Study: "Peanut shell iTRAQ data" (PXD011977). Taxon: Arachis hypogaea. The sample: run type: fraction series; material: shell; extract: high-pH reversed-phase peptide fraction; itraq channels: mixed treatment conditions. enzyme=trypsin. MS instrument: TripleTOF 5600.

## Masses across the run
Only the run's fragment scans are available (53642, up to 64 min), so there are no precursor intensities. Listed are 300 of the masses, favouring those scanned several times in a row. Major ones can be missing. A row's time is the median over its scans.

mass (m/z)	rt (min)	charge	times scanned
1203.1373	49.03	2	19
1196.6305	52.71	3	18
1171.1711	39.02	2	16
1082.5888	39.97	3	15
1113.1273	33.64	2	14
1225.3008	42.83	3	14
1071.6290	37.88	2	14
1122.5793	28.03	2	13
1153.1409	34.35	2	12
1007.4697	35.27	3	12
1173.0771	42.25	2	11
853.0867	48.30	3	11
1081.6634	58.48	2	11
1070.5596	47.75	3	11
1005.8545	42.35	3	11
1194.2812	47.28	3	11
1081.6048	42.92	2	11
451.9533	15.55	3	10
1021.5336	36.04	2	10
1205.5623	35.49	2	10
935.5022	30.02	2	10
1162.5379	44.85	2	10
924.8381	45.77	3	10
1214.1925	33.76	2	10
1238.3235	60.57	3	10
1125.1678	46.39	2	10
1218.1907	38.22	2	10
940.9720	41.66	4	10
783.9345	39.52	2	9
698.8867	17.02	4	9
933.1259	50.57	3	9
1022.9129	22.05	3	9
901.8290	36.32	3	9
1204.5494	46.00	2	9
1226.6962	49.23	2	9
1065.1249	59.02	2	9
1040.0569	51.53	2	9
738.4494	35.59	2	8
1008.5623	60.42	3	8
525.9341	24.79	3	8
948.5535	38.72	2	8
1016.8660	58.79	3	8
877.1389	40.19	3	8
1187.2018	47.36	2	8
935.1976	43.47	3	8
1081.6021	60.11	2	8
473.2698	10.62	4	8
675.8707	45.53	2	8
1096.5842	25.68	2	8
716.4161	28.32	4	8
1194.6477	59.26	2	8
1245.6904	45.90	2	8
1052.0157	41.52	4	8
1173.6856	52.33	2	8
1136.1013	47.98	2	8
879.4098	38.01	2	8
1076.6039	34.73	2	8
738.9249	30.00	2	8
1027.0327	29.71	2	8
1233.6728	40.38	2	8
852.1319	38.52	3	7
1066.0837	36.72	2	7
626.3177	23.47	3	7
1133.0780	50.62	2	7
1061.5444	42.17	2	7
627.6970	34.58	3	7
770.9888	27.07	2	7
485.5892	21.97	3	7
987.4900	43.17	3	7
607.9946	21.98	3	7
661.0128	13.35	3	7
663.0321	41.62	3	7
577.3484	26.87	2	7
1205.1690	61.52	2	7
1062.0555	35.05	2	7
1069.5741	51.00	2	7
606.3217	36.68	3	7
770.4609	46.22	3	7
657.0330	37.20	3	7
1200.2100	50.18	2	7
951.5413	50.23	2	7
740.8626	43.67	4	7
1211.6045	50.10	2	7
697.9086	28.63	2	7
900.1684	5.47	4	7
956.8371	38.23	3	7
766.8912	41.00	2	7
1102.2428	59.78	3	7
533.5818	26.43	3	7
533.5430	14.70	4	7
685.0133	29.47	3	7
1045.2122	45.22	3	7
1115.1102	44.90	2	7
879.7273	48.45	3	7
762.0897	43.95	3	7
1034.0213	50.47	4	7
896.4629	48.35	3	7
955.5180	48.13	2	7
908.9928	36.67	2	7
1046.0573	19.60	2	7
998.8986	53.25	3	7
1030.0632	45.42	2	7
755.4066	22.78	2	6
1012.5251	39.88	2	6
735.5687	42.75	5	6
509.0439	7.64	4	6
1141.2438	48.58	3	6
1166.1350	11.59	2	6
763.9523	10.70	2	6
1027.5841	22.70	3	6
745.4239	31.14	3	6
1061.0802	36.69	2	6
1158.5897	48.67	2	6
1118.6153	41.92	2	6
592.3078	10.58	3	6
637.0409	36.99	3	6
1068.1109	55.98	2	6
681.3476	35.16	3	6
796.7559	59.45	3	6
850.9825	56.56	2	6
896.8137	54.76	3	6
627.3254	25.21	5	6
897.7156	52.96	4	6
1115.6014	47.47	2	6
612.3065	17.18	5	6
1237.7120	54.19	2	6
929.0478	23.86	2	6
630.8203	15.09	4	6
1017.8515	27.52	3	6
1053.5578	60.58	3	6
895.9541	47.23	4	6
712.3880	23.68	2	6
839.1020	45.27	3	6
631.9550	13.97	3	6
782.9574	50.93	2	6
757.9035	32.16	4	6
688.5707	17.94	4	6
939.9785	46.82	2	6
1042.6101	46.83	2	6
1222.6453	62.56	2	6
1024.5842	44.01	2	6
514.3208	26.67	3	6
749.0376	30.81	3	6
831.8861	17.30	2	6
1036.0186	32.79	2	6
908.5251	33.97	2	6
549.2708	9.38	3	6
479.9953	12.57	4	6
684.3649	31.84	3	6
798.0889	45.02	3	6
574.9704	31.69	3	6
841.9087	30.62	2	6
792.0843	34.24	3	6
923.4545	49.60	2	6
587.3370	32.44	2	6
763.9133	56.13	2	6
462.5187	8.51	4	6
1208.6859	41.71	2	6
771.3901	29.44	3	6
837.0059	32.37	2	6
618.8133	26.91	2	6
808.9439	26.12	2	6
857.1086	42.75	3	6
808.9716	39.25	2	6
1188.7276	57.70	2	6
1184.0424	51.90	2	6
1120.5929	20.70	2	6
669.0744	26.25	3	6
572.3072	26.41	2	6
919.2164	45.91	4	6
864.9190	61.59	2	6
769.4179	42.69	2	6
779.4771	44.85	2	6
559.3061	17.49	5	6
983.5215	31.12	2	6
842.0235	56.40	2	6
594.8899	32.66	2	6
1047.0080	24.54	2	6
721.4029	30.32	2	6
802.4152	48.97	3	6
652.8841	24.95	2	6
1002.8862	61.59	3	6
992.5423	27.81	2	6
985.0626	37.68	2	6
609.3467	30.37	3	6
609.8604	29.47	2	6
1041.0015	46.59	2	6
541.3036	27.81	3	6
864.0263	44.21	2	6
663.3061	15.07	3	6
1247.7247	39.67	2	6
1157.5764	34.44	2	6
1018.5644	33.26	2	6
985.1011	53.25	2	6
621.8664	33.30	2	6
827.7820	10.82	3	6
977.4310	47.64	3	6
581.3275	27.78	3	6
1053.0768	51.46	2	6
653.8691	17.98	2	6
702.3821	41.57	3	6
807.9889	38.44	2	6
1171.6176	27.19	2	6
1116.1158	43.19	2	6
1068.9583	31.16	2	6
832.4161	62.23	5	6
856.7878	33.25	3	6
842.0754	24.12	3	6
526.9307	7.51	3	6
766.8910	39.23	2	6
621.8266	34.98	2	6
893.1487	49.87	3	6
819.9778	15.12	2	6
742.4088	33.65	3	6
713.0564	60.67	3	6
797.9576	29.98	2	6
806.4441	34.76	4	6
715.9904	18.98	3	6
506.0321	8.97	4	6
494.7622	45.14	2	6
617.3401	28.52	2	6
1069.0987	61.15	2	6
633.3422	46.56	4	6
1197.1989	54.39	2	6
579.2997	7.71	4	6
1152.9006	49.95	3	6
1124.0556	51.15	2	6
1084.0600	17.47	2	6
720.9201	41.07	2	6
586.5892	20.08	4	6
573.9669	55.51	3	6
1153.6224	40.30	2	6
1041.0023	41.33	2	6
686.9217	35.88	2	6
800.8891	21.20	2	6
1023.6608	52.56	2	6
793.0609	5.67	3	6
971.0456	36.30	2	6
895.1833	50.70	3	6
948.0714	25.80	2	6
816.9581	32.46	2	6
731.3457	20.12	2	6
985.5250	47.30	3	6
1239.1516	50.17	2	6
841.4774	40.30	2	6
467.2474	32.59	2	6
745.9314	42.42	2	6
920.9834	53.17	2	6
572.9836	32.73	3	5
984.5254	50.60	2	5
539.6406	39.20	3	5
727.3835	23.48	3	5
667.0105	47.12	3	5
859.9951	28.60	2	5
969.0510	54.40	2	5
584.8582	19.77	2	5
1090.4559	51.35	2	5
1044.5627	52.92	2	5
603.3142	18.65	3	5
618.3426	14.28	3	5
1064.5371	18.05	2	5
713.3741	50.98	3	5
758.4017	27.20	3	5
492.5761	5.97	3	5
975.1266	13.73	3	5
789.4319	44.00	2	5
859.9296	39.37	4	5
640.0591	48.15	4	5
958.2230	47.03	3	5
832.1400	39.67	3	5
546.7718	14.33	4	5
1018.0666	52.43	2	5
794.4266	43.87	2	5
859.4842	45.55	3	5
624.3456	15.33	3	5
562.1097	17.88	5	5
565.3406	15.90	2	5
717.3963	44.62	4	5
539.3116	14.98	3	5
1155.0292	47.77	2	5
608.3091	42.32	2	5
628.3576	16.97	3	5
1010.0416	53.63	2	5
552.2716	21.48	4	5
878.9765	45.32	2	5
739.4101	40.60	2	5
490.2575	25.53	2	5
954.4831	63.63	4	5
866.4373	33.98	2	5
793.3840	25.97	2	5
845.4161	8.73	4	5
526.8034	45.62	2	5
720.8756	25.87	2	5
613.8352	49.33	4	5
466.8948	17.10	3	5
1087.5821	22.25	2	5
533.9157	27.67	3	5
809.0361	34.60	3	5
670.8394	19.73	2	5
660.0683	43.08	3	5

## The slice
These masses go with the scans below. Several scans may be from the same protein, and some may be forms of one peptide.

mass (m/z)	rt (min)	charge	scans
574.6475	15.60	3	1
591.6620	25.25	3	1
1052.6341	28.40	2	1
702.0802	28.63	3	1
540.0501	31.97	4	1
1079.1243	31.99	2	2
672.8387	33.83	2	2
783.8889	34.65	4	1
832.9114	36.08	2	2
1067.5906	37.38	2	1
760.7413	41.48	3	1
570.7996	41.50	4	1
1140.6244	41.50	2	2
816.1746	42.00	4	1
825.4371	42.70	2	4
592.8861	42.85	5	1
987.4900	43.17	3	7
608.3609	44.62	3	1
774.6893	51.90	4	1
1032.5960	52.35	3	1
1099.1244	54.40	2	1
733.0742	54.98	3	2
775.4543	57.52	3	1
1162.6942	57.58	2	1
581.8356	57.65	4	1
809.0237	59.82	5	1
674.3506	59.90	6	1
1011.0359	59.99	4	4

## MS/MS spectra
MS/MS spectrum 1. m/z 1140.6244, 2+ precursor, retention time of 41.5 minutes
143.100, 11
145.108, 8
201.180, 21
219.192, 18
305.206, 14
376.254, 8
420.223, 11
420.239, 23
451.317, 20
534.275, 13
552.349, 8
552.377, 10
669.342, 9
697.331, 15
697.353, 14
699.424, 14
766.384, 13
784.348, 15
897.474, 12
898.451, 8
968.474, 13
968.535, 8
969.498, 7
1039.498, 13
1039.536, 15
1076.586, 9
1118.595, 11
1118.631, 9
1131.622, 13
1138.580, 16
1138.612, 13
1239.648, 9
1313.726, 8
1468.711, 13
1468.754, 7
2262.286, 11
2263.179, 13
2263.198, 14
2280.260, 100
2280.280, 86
Interpreted peaks:
420.239: b1
451.317: y1
534.275: b2
669.342: a3
697.353: b3
699.424: y3
897.474: b5
1039.536: b7
1131.622: precursor-18^2
1138.612: b8
1239.648: b9
1468.711: b11
Peptide candidates:
  (+304.21)-DNYSLAAVTNDIFTK(+304.21) - 99%

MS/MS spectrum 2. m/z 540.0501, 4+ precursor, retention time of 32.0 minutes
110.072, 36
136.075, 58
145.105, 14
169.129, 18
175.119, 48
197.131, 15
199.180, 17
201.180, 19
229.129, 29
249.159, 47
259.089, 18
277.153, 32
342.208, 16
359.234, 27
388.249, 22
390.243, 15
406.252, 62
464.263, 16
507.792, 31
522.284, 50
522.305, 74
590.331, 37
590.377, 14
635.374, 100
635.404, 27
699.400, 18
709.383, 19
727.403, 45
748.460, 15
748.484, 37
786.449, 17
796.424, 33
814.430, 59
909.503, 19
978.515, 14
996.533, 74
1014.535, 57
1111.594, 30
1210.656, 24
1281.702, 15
Interpreted peaks:
110.072: imm H
136.075: imm Y
175.119: y1
229.129: y2-17
249.159: IY-28 internal
277.153: IY internal
342.208: y3-17
359.234: y3
406.252: b1
464.263: b6^2
522.305: y4
590.331: b3
635.374: y5
699.400: a4
709.383: b4-18
727.403: b4
748.460: y6
796.424: b5-18
814.430: b5
909.503: b6-18
996.533: b7-18
1014.535: b7
1111.594: b8
1210.656: b9
1281.702: b10
Peptide candidates:
  (+304.21)-TPSHSISPVAQLIYIAR - 99%

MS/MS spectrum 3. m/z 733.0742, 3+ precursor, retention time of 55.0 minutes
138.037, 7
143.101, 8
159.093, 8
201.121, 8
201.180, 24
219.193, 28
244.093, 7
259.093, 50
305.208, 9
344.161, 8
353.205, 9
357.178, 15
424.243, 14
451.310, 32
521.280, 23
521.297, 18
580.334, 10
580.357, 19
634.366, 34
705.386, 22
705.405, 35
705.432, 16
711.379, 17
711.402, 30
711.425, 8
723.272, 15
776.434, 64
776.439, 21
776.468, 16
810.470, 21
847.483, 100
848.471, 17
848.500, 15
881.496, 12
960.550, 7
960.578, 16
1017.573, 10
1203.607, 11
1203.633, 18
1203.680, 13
Interpreted peaks:
244.093: GAD internal
305.208: cleaved tag
451.310: y1
521.280: b2
580.357: y2
634.366: b3
705.405: b4
711.402: y3
776.439: b5
810.470: y4
847.483: b6
881.496: y5
960.578: b7
1017.573: b8
1203.633: b10
Peptide candidates:
  (+304.21)-TDLAAAIGADLAVMEK(+304.21) - 99%

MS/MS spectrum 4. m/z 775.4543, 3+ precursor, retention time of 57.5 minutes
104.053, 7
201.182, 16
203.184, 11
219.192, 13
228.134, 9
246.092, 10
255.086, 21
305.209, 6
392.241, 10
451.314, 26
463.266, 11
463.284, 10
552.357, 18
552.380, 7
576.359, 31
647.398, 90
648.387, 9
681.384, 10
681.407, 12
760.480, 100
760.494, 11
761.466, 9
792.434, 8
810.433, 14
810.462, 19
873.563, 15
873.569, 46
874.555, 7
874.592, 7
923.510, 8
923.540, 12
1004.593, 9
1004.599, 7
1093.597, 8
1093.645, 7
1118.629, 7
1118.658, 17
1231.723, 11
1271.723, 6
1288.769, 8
Interpreted peaks:
104.053: imm M
228.134: NL internal
246.092: MN internal
392.241: b1
451.314: y1
463.284: b2
552.357: y2
576.359: b3
647.398: b4
681.407: y3
760.494: b5
792.434: y4-18
810.462: y4
873.569: b6
923.540: y5
1004.599: b7
1093.645: y7
1118.658: b8
1231.723: b9
1271.723: b10-17
1288.769: b10
Peptide candidates:
  (+304.21)-SALAILMNLGLIEETK(+304.21) - 99%

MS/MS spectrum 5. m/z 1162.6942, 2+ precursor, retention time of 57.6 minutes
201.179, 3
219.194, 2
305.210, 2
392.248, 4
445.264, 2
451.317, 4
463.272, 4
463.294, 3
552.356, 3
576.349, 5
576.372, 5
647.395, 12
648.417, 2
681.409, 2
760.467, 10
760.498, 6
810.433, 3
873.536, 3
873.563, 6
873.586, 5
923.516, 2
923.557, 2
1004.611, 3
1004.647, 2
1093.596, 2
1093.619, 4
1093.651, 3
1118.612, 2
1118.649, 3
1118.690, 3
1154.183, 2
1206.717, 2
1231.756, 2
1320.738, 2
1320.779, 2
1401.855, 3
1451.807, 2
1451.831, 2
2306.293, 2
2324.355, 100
The same neutral mass as scan 4, in a different charge state and at about the same time. Shared peaks include that scan's b5, b6, b7, b8, y1, y2, y3 and y7.
Interpreted peaks:
305.210: cleaved tag
392.248: b1
445.264: b2-18
451.317: y1
552.356: y2
576.372: b3
647.395: b4
681.409: y3
760.498: b5
873.563: b6
1004.611: b7
1093.651: y7
1118.649: b8
1154.183: precursor-17^2
1206.717: y8
1231.756: b9
1320.779: y9
1401.855: b11
1451.807: y10
Peptide candidates:
  (+304.21)-SALAILMNLGLIEETK(+304.21) - 99%

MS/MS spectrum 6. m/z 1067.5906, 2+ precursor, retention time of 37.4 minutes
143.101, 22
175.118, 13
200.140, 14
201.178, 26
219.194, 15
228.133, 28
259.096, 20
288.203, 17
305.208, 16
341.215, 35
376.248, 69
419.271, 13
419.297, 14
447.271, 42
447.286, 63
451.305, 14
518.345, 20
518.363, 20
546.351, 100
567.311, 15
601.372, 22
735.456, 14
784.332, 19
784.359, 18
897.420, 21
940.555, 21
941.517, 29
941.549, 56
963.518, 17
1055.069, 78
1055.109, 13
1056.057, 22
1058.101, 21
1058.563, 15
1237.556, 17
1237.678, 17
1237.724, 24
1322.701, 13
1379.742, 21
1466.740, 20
Interpreted peaks:
567.311: b2
735.456: y4
784.359: b4
1058.563: precursor-18^2
1237.724: y8
Peptide candidates:
  (+304.21)-FDGC(+57.02)LPYEIGNLK(+304.21) - 90%

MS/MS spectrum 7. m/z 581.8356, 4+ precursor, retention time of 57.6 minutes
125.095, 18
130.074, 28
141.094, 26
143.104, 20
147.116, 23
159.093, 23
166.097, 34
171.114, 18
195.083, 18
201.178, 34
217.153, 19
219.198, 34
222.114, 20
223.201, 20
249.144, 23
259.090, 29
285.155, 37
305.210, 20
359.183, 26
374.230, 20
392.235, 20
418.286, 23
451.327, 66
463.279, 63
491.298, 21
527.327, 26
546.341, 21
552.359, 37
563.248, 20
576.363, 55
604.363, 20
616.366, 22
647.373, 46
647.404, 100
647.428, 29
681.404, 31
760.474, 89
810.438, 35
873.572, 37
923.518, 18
Same neutral mass as scan 4, in a different charge state and at about the same time. The peaks in common include scan 4's b1, b2, b3, b4, b6, y2 and y3.
Interpreted peaks:
259.090: EE internal
285.155: NLG internal
305.210: cleaved tag
392.235: b1
451.327: y1
463.279: b2
552.359: y2
576.363: b3
647.404: b4
681.404: y3
760.474: b5
810.438: y4
873.572: b6
923.518: y5
Peptide candidates:
  (+304.21)-SALAILMNLGLIEETK(+304.21) - 99%

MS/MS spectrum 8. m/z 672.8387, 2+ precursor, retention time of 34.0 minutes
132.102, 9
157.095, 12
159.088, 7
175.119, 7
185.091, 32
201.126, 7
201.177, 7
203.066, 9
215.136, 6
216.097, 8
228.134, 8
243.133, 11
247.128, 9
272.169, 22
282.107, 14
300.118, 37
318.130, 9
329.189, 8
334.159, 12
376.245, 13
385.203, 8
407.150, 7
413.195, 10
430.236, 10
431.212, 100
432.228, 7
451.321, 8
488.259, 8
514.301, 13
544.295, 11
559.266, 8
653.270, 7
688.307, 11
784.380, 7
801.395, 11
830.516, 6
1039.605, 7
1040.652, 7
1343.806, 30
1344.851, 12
Interpreted peaks:
132.102: y1
215.136: a2
243.133: b2
247.128: y2
282.107: PSD-18 internal
300.118: PSD internal
334.159: y3
431.212: y4
544.295: y5
688.307: b6
801.395: b7
Peptide candidates:
  IEETTNLIPSDI - 99%

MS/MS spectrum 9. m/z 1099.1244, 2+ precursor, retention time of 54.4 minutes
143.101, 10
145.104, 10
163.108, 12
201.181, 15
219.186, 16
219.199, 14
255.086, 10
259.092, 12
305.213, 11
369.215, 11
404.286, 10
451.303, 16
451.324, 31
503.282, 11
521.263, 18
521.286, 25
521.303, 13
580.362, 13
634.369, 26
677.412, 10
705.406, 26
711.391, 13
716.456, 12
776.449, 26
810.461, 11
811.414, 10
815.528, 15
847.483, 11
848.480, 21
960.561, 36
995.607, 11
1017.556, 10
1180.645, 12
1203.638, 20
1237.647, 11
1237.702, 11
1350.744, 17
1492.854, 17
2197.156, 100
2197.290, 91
Same neutral mass as scan 3, in a different charge state. Shared peaks include scan 3's b4, b5, b6, b7, b10, y2, y3 and y4.
Interpreted peaks:
305.213: cleaved tag
451.324: y1
503.282: b2-18
521.286: b2
580.362: y2
634.369: b3
677.412: a4
705.406: b4
711.391: y3
776.449: b5
810.461: y4
847.483: b6
960.561: b7
1180.645: y8
1203.638: b10
1350.744: y10
1492.854: y12
Peptide candidates:
  (+304.21)-TDLAAAIGADLAVMEK(+304.21) - 99%

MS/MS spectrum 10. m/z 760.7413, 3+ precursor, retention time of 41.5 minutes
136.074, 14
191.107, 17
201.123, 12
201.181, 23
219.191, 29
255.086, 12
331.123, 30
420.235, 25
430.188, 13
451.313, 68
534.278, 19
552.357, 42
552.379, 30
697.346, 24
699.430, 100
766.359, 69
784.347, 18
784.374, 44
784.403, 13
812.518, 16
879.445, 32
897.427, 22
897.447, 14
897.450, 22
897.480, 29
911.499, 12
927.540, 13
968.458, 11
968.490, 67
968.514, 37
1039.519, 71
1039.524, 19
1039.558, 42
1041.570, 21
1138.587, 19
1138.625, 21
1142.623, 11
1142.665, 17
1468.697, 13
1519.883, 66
Same neutral mass as scan 1, in a different charge state and at about the same time. Recurring here: that scan's b1, b2, b3, b7, b8, b11, y1 and y3.
Interpreted peaks:
136.074: imm Y
201.123: SL internal
331.123: TND internal
420.235: b1
430.188: VTND internal
451.313: y1
534.278: b2
552.357: y2
697.346: b3
699.430: y3
766.359: b4-18
784.374: b4
812.518: y4
879.445: b5-18
897.450: b5
927.540: y5
968.490: b6
1039.524: b7
1041.570: y6
1138.587: b8
1142.623: y7
1468.697: b11
Peptide candidates:
  (+304.21)-DNYSLAAVTNDIFTK(+304.21) - 99%

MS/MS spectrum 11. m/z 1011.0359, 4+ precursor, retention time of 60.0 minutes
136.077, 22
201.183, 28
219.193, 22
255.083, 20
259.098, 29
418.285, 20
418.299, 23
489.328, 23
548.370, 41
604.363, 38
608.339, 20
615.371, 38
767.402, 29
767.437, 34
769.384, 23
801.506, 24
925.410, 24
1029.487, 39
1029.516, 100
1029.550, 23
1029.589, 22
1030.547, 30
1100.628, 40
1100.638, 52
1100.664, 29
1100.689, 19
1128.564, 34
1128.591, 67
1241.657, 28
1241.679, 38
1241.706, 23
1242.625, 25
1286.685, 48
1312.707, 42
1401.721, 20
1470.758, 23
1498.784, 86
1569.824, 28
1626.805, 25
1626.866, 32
Interpreted peaks:
136.077: imm Y
418.299: b1
489.328: b2
548.370: y2
604.363: b3
767.437: b4
1029.516: b6
1100.638: y7
1128.591: b7
1241.679: b8
1312.707: b9
1470.758: b11
Peptide candidates:
  (+304.21)-IADYFDVIAGTSTGGLITAMLGAPDANANNPRPK(+304.21) isolated at M+1 - 75%
  (+304.21)-IADYFDVIAGTSTGGLIAAMLGAPDDNATNPRPK(+304.21) - 15%
More than one peptide fits the precursor and some of the fragments.

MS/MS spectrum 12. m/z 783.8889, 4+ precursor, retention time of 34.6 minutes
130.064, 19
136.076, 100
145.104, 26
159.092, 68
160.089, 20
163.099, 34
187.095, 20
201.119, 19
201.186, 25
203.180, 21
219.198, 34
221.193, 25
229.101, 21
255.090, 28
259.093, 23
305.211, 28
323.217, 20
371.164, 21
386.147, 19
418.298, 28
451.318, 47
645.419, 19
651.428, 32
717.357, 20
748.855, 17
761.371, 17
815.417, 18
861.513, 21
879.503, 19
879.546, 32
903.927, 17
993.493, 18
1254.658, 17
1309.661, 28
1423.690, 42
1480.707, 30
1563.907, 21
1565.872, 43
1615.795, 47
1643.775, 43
Interpreted peaks:
136.076: imm Y
159.092: imm W
305.211: cleaved tag
451.318: y1
651.428: y3
861.513: b5
903.927: b14^2
1309.661: b9
1423.690: b11
1480.707: b12
1615.795: a13
1643.775: b13
Peptide candidates:
  (+304.21)-RAETVFEGDGGGYYAWSSPM(+15.99)LSK(+304.21) - 90%

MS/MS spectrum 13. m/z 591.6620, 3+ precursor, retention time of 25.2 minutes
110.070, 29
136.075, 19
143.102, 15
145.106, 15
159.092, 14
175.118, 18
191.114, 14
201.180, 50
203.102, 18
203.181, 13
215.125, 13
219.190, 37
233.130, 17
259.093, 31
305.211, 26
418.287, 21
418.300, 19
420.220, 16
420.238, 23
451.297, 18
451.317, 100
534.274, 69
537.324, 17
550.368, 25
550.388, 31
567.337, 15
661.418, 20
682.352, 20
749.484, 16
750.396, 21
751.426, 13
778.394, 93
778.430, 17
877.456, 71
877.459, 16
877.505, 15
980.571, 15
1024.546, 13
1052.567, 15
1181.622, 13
Interpreted peaks:
305.211: cleaved tag
420.238: b1
451.317: y1
534.274: b3
550.388: y2
661.418: y3-17
749.484: y4
778.394: b5
877.459: b6
1024.546: b7
Peptide candidates:
  (+304.21)-DGGPFVFAQVK(+304.21) - 99%

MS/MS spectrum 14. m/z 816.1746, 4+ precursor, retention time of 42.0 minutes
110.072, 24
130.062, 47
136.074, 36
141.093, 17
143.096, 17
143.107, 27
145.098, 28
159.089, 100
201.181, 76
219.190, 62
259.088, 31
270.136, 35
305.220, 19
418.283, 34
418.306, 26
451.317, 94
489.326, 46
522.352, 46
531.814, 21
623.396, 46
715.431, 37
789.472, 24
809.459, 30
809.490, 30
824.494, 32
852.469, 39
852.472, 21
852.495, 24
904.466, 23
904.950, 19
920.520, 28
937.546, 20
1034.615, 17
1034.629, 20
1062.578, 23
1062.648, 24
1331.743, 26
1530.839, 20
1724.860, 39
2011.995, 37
Interpreted peaks:
110.072: imm H
136.074: imm Y
159.089: imm W
451.317: y1
489.326: b2
522.352: y2
531.814: b7^2
623.396: y3
715.431: b4
809.490: y4
824.494: a5
852.495: b5
904.466: b14-18^2
920.520: y5-17
937.546: y5
1331.743: b10
1724.860: b13
2011.995: b15
Peptide candidates:
  (+304.21)-LAPEHPLPTAYDDTWEAIQWTAK(+304.21) - 99%

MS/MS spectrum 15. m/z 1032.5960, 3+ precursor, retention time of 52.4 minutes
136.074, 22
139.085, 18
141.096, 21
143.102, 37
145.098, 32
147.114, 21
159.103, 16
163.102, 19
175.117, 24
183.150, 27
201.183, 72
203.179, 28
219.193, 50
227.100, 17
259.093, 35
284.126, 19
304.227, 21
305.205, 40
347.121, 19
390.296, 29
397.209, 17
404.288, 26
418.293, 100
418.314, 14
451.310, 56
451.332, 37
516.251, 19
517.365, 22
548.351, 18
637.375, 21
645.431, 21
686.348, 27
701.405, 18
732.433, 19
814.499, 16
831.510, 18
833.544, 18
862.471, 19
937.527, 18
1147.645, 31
Interpreted peaks:
284.126: PAD internal
390.296: a1
397.209: PADI internal
418.293: b1
451.310: y1
701.405: b4
814.499: b5
862.471: y5-17
Peptide candidates:
  (+304.21)-IPADIFAALEPIK(+304.21)DNEEAVK(+304.21) - 60%

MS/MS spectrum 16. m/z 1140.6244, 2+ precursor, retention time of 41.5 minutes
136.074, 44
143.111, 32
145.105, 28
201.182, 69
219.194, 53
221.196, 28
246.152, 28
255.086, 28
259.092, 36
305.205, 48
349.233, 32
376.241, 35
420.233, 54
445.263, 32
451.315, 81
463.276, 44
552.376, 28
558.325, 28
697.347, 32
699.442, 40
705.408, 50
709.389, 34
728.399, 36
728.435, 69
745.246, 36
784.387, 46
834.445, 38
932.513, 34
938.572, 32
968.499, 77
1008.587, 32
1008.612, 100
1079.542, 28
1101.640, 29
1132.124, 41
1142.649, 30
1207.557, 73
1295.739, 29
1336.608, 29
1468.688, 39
The same precursor as scan 1 and at about the same time. Shared peaks include that scan's b1, b3 and y1.
Interpreted peaks:
136.074: imm Y
420.233: b1
451.315: y1
552.376: y2
697.347: b3
699.442: y3
784.387: b4
968.499: b6
1132.124: precursor-17^2
1142.649: y7
1295.739: y9-17
Peptide candidates:
  (+304.21)-DNYSLAAVTNDIFTK(+304.21) - 99%

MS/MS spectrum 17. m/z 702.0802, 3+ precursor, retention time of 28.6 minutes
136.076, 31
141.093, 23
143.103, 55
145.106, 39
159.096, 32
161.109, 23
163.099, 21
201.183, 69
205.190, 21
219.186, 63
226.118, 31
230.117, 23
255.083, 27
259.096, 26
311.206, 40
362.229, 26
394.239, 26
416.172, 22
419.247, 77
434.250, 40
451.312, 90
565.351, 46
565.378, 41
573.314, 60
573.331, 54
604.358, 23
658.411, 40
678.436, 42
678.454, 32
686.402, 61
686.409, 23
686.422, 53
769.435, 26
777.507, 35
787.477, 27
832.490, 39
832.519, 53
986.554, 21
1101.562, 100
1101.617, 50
Interpreted peaks:
362.229: b1
416.172: TQAD internal
419.247: b2
451.312: y1
565.351: y2
573.331: b4
658.411: a5
678.436: y3
686.409: b5
769.435: b6-18
777.507: y4
787.477: b6
986.554: b8
1101.562: b9
Peptide candidates:
  (+304.21)-GGPGITQADLLVINK(+304.21) - 99%

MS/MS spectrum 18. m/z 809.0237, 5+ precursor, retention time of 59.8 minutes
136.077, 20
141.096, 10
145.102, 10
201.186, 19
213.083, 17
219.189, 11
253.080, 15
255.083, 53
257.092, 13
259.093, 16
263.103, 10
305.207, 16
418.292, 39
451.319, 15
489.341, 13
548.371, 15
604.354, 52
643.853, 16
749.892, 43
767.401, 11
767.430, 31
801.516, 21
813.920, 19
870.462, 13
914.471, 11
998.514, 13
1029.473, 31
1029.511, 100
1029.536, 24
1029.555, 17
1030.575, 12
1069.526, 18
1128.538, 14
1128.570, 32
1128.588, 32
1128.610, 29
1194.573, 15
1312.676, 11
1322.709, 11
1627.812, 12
Interpreted peaks:
136.077: imm Y
418.292: b1
451.319: y1
489.341: b2
548.371: y2
604.354: b3
767.430: b4
801.516: y4
1029.511: b6
1128.588: b7
Peptide candidates:
  (+304.21)-IADYFDVIAGTSTGGLITAMLGAPDANANNPRPK(+304.21) isolated at M+1 - 60%
  (+304.21)-IADYFDVIAGTSTGGLIAAMLGAPDDNATNPRPK(+304.21) - 30%
More than one peptide fits the precursor and some of the fragments.

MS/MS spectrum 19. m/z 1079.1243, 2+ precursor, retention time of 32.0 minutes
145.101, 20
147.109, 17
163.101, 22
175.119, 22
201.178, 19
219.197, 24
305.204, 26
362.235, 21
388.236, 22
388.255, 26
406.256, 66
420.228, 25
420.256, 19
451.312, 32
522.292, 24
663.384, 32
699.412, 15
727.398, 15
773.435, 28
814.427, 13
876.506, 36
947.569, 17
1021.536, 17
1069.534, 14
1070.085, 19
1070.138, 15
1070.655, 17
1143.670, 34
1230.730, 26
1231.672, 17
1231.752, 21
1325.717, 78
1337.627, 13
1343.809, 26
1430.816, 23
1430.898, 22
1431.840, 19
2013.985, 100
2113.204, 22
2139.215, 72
The same neutral mass as scan 2, in a different charge state and at about the same time. Recurring here: that scan's b1, b4, b5 and y1.
Interpreted peaks:
175.119: y1
406.256: b1
727.398: b4
814.427: b5
876.506: y16^2
947.569: y8
1143.670: y10
1230.730: y11
1343.809: y12
1430.816: y13
Peptide candidates:
  (+304.21)-TPSHSISPVAQLIYIAR - 90%

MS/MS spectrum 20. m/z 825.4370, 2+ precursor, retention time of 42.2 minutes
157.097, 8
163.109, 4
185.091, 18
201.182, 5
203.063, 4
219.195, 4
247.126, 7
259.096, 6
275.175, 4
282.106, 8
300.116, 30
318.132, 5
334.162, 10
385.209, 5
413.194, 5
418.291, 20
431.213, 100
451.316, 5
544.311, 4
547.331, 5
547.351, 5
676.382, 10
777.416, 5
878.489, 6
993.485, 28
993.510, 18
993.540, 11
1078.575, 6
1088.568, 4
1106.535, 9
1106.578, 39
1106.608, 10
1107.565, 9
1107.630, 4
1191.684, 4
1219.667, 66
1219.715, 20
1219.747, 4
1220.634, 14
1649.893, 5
Against scan 8, the neutral mass is about 305.20 Da heavier. The peaks in common include scan 8's y2, y3 and y4. Moved by the same mass: that scan's b6 to 993.510, b7 to 1106.578.
Interpreted peaks:
157.097: PS-28 internal
185.091: PS internal
247.126: y2
282.106: PSD-18 internal
300.116: PSD internal
334.162: y3
418.291: b1
431.213: y4
547.331: b2
676.382: b3
777.416: b4
878.489: b5
993.510: b6
1088.568: b7-18
1106.578: b7
1219.667: b8
Peptide candidates:
  (+304.21)-IEETTN(+0.98)LIPSDI - 99%

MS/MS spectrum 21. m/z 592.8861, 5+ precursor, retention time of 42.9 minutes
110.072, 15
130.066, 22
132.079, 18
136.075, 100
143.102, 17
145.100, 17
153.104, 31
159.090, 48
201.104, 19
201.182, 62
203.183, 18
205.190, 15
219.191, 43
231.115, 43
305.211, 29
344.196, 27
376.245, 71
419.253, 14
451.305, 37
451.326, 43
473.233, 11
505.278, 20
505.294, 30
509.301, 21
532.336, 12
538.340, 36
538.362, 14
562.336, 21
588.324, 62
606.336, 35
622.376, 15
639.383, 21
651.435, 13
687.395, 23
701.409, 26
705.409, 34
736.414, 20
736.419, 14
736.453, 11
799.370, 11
Interpreted peaks:
136.075: imm Y
159.090: imm W
305.211: cleaved tag
376.245: b1
451.326: y1
505.294: b2
538.340: y2
588.324: b3-18
606.336: b3
651.435: y3
687.395: b4-18
705.409: b4
Peptide candidates:
  (+304.21)-AETVFEGDGGGYYAWSSPMLSK(+304.21) - 90%

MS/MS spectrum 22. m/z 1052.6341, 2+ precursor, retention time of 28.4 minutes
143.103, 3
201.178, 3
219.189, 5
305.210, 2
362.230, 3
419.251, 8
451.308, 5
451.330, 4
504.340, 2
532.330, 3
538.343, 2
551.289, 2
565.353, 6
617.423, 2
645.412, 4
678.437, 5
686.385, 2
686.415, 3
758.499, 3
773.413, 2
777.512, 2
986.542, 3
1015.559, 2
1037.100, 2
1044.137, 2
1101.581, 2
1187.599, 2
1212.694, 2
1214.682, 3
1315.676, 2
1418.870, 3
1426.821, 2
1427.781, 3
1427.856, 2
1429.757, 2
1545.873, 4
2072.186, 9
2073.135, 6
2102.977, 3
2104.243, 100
Same neutral mass as scan 17, at another charge and at about the same time. Shared peaks include that scan's b1, b2, b5, b8, b9, y2, y3 and y4.
Interpreted peaks:
305.210: cleaved tag
362.230: b1
419.251: b2
565.353: y2
678.437: y3
686.415: b5
777.512: y4
986.542: b8
1044.137: precursor-17^2
1101.581: b9
1214.682: b10
1418.870: y10
1426.821: b12
2104.243: precursor
Peptide candidates:
  (+304.21)-GGPGITQADLLVINK(+304.21) - 99%

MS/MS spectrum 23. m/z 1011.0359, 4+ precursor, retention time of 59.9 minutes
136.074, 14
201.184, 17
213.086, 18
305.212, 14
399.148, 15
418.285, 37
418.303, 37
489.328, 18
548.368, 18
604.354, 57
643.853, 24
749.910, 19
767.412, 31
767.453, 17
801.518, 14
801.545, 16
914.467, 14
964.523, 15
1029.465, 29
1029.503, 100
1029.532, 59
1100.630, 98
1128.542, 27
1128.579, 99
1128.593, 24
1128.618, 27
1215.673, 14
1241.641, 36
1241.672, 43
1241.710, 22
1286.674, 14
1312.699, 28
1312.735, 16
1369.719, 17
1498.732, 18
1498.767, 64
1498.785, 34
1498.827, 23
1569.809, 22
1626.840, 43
Interpreted peaks:
136.074: imm Y
305.212: cleaved tag
418.303: b1
489.328: b2
548.368: y2
604.354: b3
767.412: b4
801.518: y4
1029.532: b6
1100.630: y7
1128.593: b7
1241.672: b8
1312.699: b9
1369.719: b10
Peptide candidates:
  (+304.21)-IADYFDVIAGTSTGGLITAMLGAPDANANNPRPK(+304.21) isolated at M+1 - 75%
  (+304.21)-IADYFDVIAGTSTGGLIAAMLGAPDDNATNPRPK(+304.21) - 15%
More than one peptide fits the precursor and some of the fragments.

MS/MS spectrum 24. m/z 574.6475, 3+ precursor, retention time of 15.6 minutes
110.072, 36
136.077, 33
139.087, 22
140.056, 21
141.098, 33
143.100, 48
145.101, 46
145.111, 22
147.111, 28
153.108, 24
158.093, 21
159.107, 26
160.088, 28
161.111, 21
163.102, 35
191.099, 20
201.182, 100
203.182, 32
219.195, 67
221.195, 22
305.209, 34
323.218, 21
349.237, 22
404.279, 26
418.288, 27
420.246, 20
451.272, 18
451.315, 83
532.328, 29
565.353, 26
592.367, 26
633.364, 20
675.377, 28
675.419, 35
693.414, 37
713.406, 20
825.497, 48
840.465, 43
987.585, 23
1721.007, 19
Interpreted peaks:
305.209: cleaved tag
451.272: a2
451.315: y1
565.353: y2
592.367: b3
693.414: b4
840.465: b5
Peptide candidates:
  (+304.21)-SSLTFM(+15.99)AVNK(+304.21) - 95%

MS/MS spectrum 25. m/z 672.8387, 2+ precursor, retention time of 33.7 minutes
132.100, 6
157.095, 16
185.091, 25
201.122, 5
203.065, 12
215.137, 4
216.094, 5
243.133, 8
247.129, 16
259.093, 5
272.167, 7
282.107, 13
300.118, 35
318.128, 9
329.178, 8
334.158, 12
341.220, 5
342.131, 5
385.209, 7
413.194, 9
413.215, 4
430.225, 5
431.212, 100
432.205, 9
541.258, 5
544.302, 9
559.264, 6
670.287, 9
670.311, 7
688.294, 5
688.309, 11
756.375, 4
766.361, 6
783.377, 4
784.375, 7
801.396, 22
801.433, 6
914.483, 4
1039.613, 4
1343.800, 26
The same precursor as scan 8 and at about the same time. Recurring here: scan 8's b2, b6, b7, y1, y2, y3, y4 and y5.
Interpreted peaks:
132.100: y1
157.095: PS-28 internal
185.091: PS internal
203.065: SD internal
215.137: a2
243.133: b2
247.129: y2
259.093: EE internal
282.107: PSD-18 internal
300.118: PSD internal
329.178: TNL internal
334.158: y3
430.225: TTNL internal
431.212: y4
544.302: y5
670.311: b6-18
688.309: b6
783.377: b7-18
784.375: b7-17
801.396: b7
914.483: b8
Peptide candidates:
  IEETTNLIPSDI - 99%

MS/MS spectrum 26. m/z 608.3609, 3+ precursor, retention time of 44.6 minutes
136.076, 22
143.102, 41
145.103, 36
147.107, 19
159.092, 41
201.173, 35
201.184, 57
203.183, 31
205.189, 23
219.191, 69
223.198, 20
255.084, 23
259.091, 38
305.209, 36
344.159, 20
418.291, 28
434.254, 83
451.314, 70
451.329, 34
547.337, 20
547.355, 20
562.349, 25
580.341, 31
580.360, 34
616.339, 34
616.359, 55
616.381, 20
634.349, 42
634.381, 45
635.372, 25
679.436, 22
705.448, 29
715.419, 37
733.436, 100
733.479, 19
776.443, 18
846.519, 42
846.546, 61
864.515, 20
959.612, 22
Interpreted peaks:
434.254: b1
451.314: y1
547.337: b2
562.349: y2-18
580.360: y2
616.359: b3-18
634.381: b3
679.436: y3
705.448: a4
715.419: b4-18
733.436: b4
776.443: y4-17
846.519: b5
864.515: y5
959.612: b6
Peptide candidates:
  (+304.21)-ELSVLLANVEK(+304.21) - 99%

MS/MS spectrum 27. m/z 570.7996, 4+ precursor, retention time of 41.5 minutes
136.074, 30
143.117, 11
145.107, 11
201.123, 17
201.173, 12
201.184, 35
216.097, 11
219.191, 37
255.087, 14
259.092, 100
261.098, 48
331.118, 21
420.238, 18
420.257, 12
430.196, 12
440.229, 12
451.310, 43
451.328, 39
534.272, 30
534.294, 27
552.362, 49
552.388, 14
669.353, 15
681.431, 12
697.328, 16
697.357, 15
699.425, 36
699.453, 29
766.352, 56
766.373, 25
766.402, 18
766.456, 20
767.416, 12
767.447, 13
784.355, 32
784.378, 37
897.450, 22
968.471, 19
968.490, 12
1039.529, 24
Same neutral mass as scan 10, in a different charge state and at about the same time. The peaks in common include that scan's b3, b4, b5, b6, b7, y1, y2 and y3.
Interpreted peaks:
136.074: imm Y
420.238: b1
451.310: y1
534.272: b2
552.362: y2
669.353: a3
681.431: y3-18
697.357: b3
699.425: y3
766.373: b4-18
784.378: b4
897.450: b5
968.490: b6
1039.529: b7
Peptide candidates:
  (+304.21)-DNYSLAAVTNDIFTK(+304.21) - 99%

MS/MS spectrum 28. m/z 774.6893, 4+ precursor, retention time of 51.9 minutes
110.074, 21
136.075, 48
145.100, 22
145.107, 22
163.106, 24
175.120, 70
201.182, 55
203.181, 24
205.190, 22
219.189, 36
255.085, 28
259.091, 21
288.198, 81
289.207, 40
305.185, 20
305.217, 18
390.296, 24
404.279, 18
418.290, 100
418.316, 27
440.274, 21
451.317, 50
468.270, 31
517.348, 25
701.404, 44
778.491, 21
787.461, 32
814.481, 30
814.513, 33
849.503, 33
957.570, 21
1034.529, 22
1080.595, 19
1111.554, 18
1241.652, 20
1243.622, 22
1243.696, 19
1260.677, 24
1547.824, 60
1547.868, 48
Interpreted peaks:
390.296: a1
418.290: b1
451.317: y1
701.404: b4
814.513: b5
Peptide candidates:
  (+304.21)-IPADIFAALEPIK(+304.21)DNEEAVK(+304.21) - 60%

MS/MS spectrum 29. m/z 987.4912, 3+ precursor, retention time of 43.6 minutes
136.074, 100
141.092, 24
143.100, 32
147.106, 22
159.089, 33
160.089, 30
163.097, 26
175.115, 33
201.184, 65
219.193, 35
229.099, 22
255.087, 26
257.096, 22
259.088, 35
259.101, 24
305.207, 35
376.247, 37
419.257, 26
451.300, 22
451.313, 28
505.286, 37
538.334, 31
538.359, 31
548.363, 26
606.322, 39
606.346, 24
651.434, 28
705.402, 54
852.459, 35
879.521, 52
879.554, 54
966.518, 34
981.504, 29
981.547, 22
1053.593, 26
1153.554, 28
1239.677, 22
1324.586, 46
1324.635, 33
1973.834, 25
Same neutral mass as scan 21, in a different charge state. Shared peaks include scan 21's b1, b2, b3, b4 and y3.
Interpreted peaks:
136.074: imm Y
159.089: imm W
229.099: PM internal
376.247: b1
451.313: y1
505.286: b2
538.359: y2
606.346: b3
651.434: y3
705.402: b4
852.459: b5
879.521: y5
981.504: b6
1053.593: y7
1153.554: b8
1239.677: y8
1324.635: b11
Peptide candidates:
  (+304.21)-AETVFEGDGGGYYAWSSPMLSK(+304.21) - 99%

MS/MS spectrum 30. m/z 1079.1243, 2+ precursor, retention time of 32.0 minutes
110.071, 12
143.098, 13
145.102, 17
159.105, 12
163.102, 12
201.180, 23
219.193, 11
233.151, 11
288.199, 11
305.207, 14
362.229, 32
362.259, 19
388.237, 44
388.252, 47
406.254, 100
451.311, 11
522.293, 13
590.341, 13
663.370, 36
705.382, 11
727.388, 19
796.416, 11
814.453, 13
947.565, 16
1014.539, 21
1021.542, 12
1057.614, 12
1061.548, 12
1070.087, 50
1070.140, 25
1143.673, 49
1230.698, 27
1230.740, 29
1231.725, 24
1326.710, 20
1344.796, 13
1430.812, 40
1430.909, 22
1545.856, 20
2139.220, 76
Same precursor as scan 19 and at about the same time. The peaks in common include scan 19's b1, b4, y8, y10 and y13.
Interpreted peaks:
110.071: imm H
305.207: cleaved tag
406.254: b1
522.293: y4
590.341: b3
705.382: b11^2
727.388: b4
796.416: b5-18
947.565: y8
1014.539: b7
1070.087: precursor-18^2
1143.673: y10
1230.698: y11
1430.812: y13
Peptide candidates:
  (+304.21)-TPSHSISPVAQLIYIAR - 98%

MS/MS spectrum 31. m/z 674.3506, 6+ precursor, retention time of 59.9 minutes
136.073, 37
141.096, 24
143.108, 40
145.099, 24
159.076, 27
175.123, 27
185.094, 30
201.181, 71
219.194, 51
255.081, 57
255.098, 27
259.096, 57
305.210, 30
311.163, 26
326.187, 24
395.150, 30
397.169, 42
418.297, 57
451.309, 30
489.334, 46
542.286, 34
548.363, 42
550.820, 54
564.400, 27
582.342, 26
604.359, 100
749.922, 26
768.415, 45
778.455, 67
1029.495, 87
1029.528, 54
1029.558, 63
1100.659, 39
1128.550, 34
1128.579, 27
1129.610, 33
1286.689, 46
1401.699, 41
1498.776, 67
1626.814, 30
Interpreted peaks:
136.073: imm Y
305.210: cleaved tag
418.297: b1
489.334: b2
548.363: y2
550.820: y7^2
604.359: b3
1029.528: b6
1100.659: y7
1128.579: b7
Peptide candidates:
  (+304.21)-IADYFDVIAGTSTGGLITAMLGAPDANANNPRPK(+304.21) isolated at M+1 - 45%
  (+304.21)-IADYFDVIAGTSTGGLIAAMLGAPDDNATNPRPK(+304.21) - 15%
More than one peptide fits the precursor and some of the fragments.

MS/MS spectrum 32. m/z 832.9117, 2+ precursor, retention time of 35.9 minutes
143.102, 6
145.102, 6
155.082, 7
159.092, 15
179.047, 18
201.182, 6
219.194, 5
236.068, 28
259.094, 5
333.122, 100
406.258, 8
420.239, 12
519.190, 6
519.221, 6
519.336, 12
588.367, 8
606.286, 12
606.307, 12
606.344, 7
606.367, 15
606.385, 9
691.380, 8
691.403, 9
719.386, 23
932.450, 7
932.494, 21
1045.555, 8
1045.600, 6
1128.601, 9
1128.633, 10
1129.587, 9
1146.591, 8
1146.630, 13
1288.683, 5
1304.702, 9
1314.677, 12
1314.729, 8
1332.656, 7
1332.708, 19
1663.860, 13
Interpreted peaks:
155.082: PG internal
159.092: imm W
179.047: y1
236.068: y2
333.122: y3
406.258: b1
519.336: b2
588.367: b3-18
606.385: b3
932.494: b6
1045.600: b7
1128.633: b8-18
1129.587: b8-17
1146.630: b8
1304.702: a9
1314.677: b9-18
1332.708: b9
Peptide candidates:
  (+304.21)-TLSPNDLTWPGC(+57.02) - 99%

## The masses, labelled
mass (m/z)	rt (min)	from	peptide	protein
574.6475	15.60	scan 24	(+304.21)-SSLTFM(+15.99)AVNK(+304.21)	Methylenetetrahydrofolate reductase (A0A445ETR1)
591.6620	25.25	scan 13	(+304.21)-DGGPFVFAQVK(+304.21)	Urease accessory protein G (A0A444ZT13)
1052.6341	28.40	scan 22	(+304.21)-GGPGITQADLLVINK(+304.21)	Urease accessory protein G (A0A444ZT13)
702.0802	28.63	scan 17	(+304.21)-GGPGITQADLLVINK(+304.21)	Urease accessory protein G (A0A444ZT13)
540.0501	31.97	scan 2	(+304.21)-TPSHSISPVAQLIYIAR	Cupin type-1 domain-containing protein (A0A445DN63)
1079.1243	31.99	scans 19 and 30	(+304.21)-TPSHSISPVAQLIYIAR	Cupin type-1 domain-containing protein (A0A445DN63)
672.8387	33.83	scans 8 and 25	IEETTNLIPSDI	Cupin type-1 domain-containing protein (A0A445DN63)
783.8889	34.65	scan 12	(+304.21)-RAETVFEGDGGGYYAWSSPM(+15.99)LSK(+304.21)	Cupin type-1 domain-containing protein (A0A445DN63)
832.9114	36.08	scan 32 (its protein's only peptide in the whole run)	(+304.21)-TLSPNDLTWPGC(+57.02)	Amine oxidase (A0A445ELD2) (rests on one peptide)
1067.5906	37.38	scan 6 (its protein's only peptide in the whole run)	(+304.21)-FDGC(+57.02)LPYEIGNLK(+304.21)	Cell wall hydroxyproline-rich glycoprotein (A0A444ZJG6) (rests on one peptide)
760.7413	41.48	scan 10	(+304.21)-DNYSLAAVTNDIFTK(+304.21)	Urease accessory protein G (A0A444ZT13)
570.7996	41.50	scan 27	(+304.21)-DNYSLAAVTNDIFTK(+304.21)	Urease accessory protein G (A0A444ZT13)
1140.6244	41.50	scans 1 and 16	(+304.21)-DNYSLAAVTNDIFTK(+304.21)	Urease accessory protein G (A0A444ZT13)
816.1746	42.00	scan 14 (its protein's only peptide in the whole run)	(+304.21)-LAPEHPLPTAYDDTWEAIQWTAK(+304.21)	Alpha/beta hydrolase fold-3 domain-containing protein (A0A445B746) (rests on one peptide)
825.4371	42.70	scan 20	(+304.21)-IEETTN(+0.98)LIPSDI	Cupin type-1 domain-containing protein (A0A445DN63)
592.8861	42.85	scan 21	(+304.21)-AETVFEGDGGGYYAWSSPMLSK(+304.21)	Cupin type-1 domain-containing protein (A0A445DN63)
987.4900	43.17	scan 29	(+304.21)-AETVFEGDGGGYYAWSSPMLSK(+304.21)	Cupin type-1 domain-containing protein (A0A445DN63)
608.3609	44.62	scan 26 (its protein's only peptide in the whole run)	(+304.21)-ELSVLLANVEK(+304.21)	DM2 domain-containing protein (A0A444X9N7) (rests on one peptide)
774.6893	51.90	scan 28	(+304.21)-IPADIFAALEPIK(+304.21)DNEEAVK(+304.21) (uncertain)	Methylenetetrahydrofolate reductase (A0A445ETR1), if the peptide is right
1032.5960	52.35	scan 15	(+304.21)-IPADIFAALEPIK(+304.21)DNEEAVK(+304.21) (uncertain)	Methylenetetrahydrofolate reductase (A0A445ETR1), if the peptide is right
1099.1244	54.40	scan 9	(+304.21)-TDLAAAIGADLAVMEK(+304.21)	Urease accessory protein G (A0A444ZT13)
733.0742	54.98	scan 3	(+304.21)-TDLAAAIGADLAVMEK(+304.21)	Urease accessory protein G (A0A444ZT13)
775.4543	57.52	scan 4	(+304.21)-SALAILMNLGLIEETK(+304.21)	Methylenetetrahydrofolate reductase (A0A445ETR1)
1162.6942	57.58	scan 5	(+304.21)-SALAILMNLGLIEETK(+304.21)	Methylenetetrahydrofolate reductase (A0A445ETR1)
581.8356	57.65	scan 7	(+304.21)-SALAILMNLGLIEETK(+304.21)	Methylenetetrahydrofolate reductase (A0A445ETR1)
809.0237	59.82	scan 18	(+304.21)-IADYFDVIAGTSTGGLITAMLGAPDANANNPRPK(+304.21) isolated at M+1 (uncertain)	Patatin (A0A444WVN5), if the peptide is right
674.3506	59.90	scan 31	(+304.21)-IADYFDVIAGTSTGGLITAMLGAPDANANNPRPK(+304.21) isolated at M+1 (only a guess)	Patatin (A0A444WVN5), if the peptide is right
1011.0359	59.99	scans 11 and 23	(+304.21)-IADYFDVIAGTSTGGLITAMLGAPDANANNPRPK(+304.21) isolated at M+1 (uncertain)	Patatin (A0A444WVN5), if the peptide is right

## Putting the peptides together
- Scans 1, 3, 9, 10, 13, 16, 17, 22 and 27: 4 peptides of Urease accessory protein G (Ahy_B03g062090, A0A444ZT13). These scans cover residues 102-116, 206-236 and 243-253 of its 278 residues.
- Scans 2, 8, 12, 19, 20, 21, 25, 29 and 30: 4 peptides of Cupin type-1 domain-containing protein (Ahy_A03g010686, A0A445DN63). These scans cover residues 68-90, 297-313 and 405-416 of its 416 residues.
- Scans 4, 5, 7 and 24: 2 peptides of Methylenetetrahydrofolate reductase (Ahy_A01g003736, A0A445ETR1). These scans cover residues 294-309 and 492-501 of its 596 residues. Scans 15 and 28 may belong here too.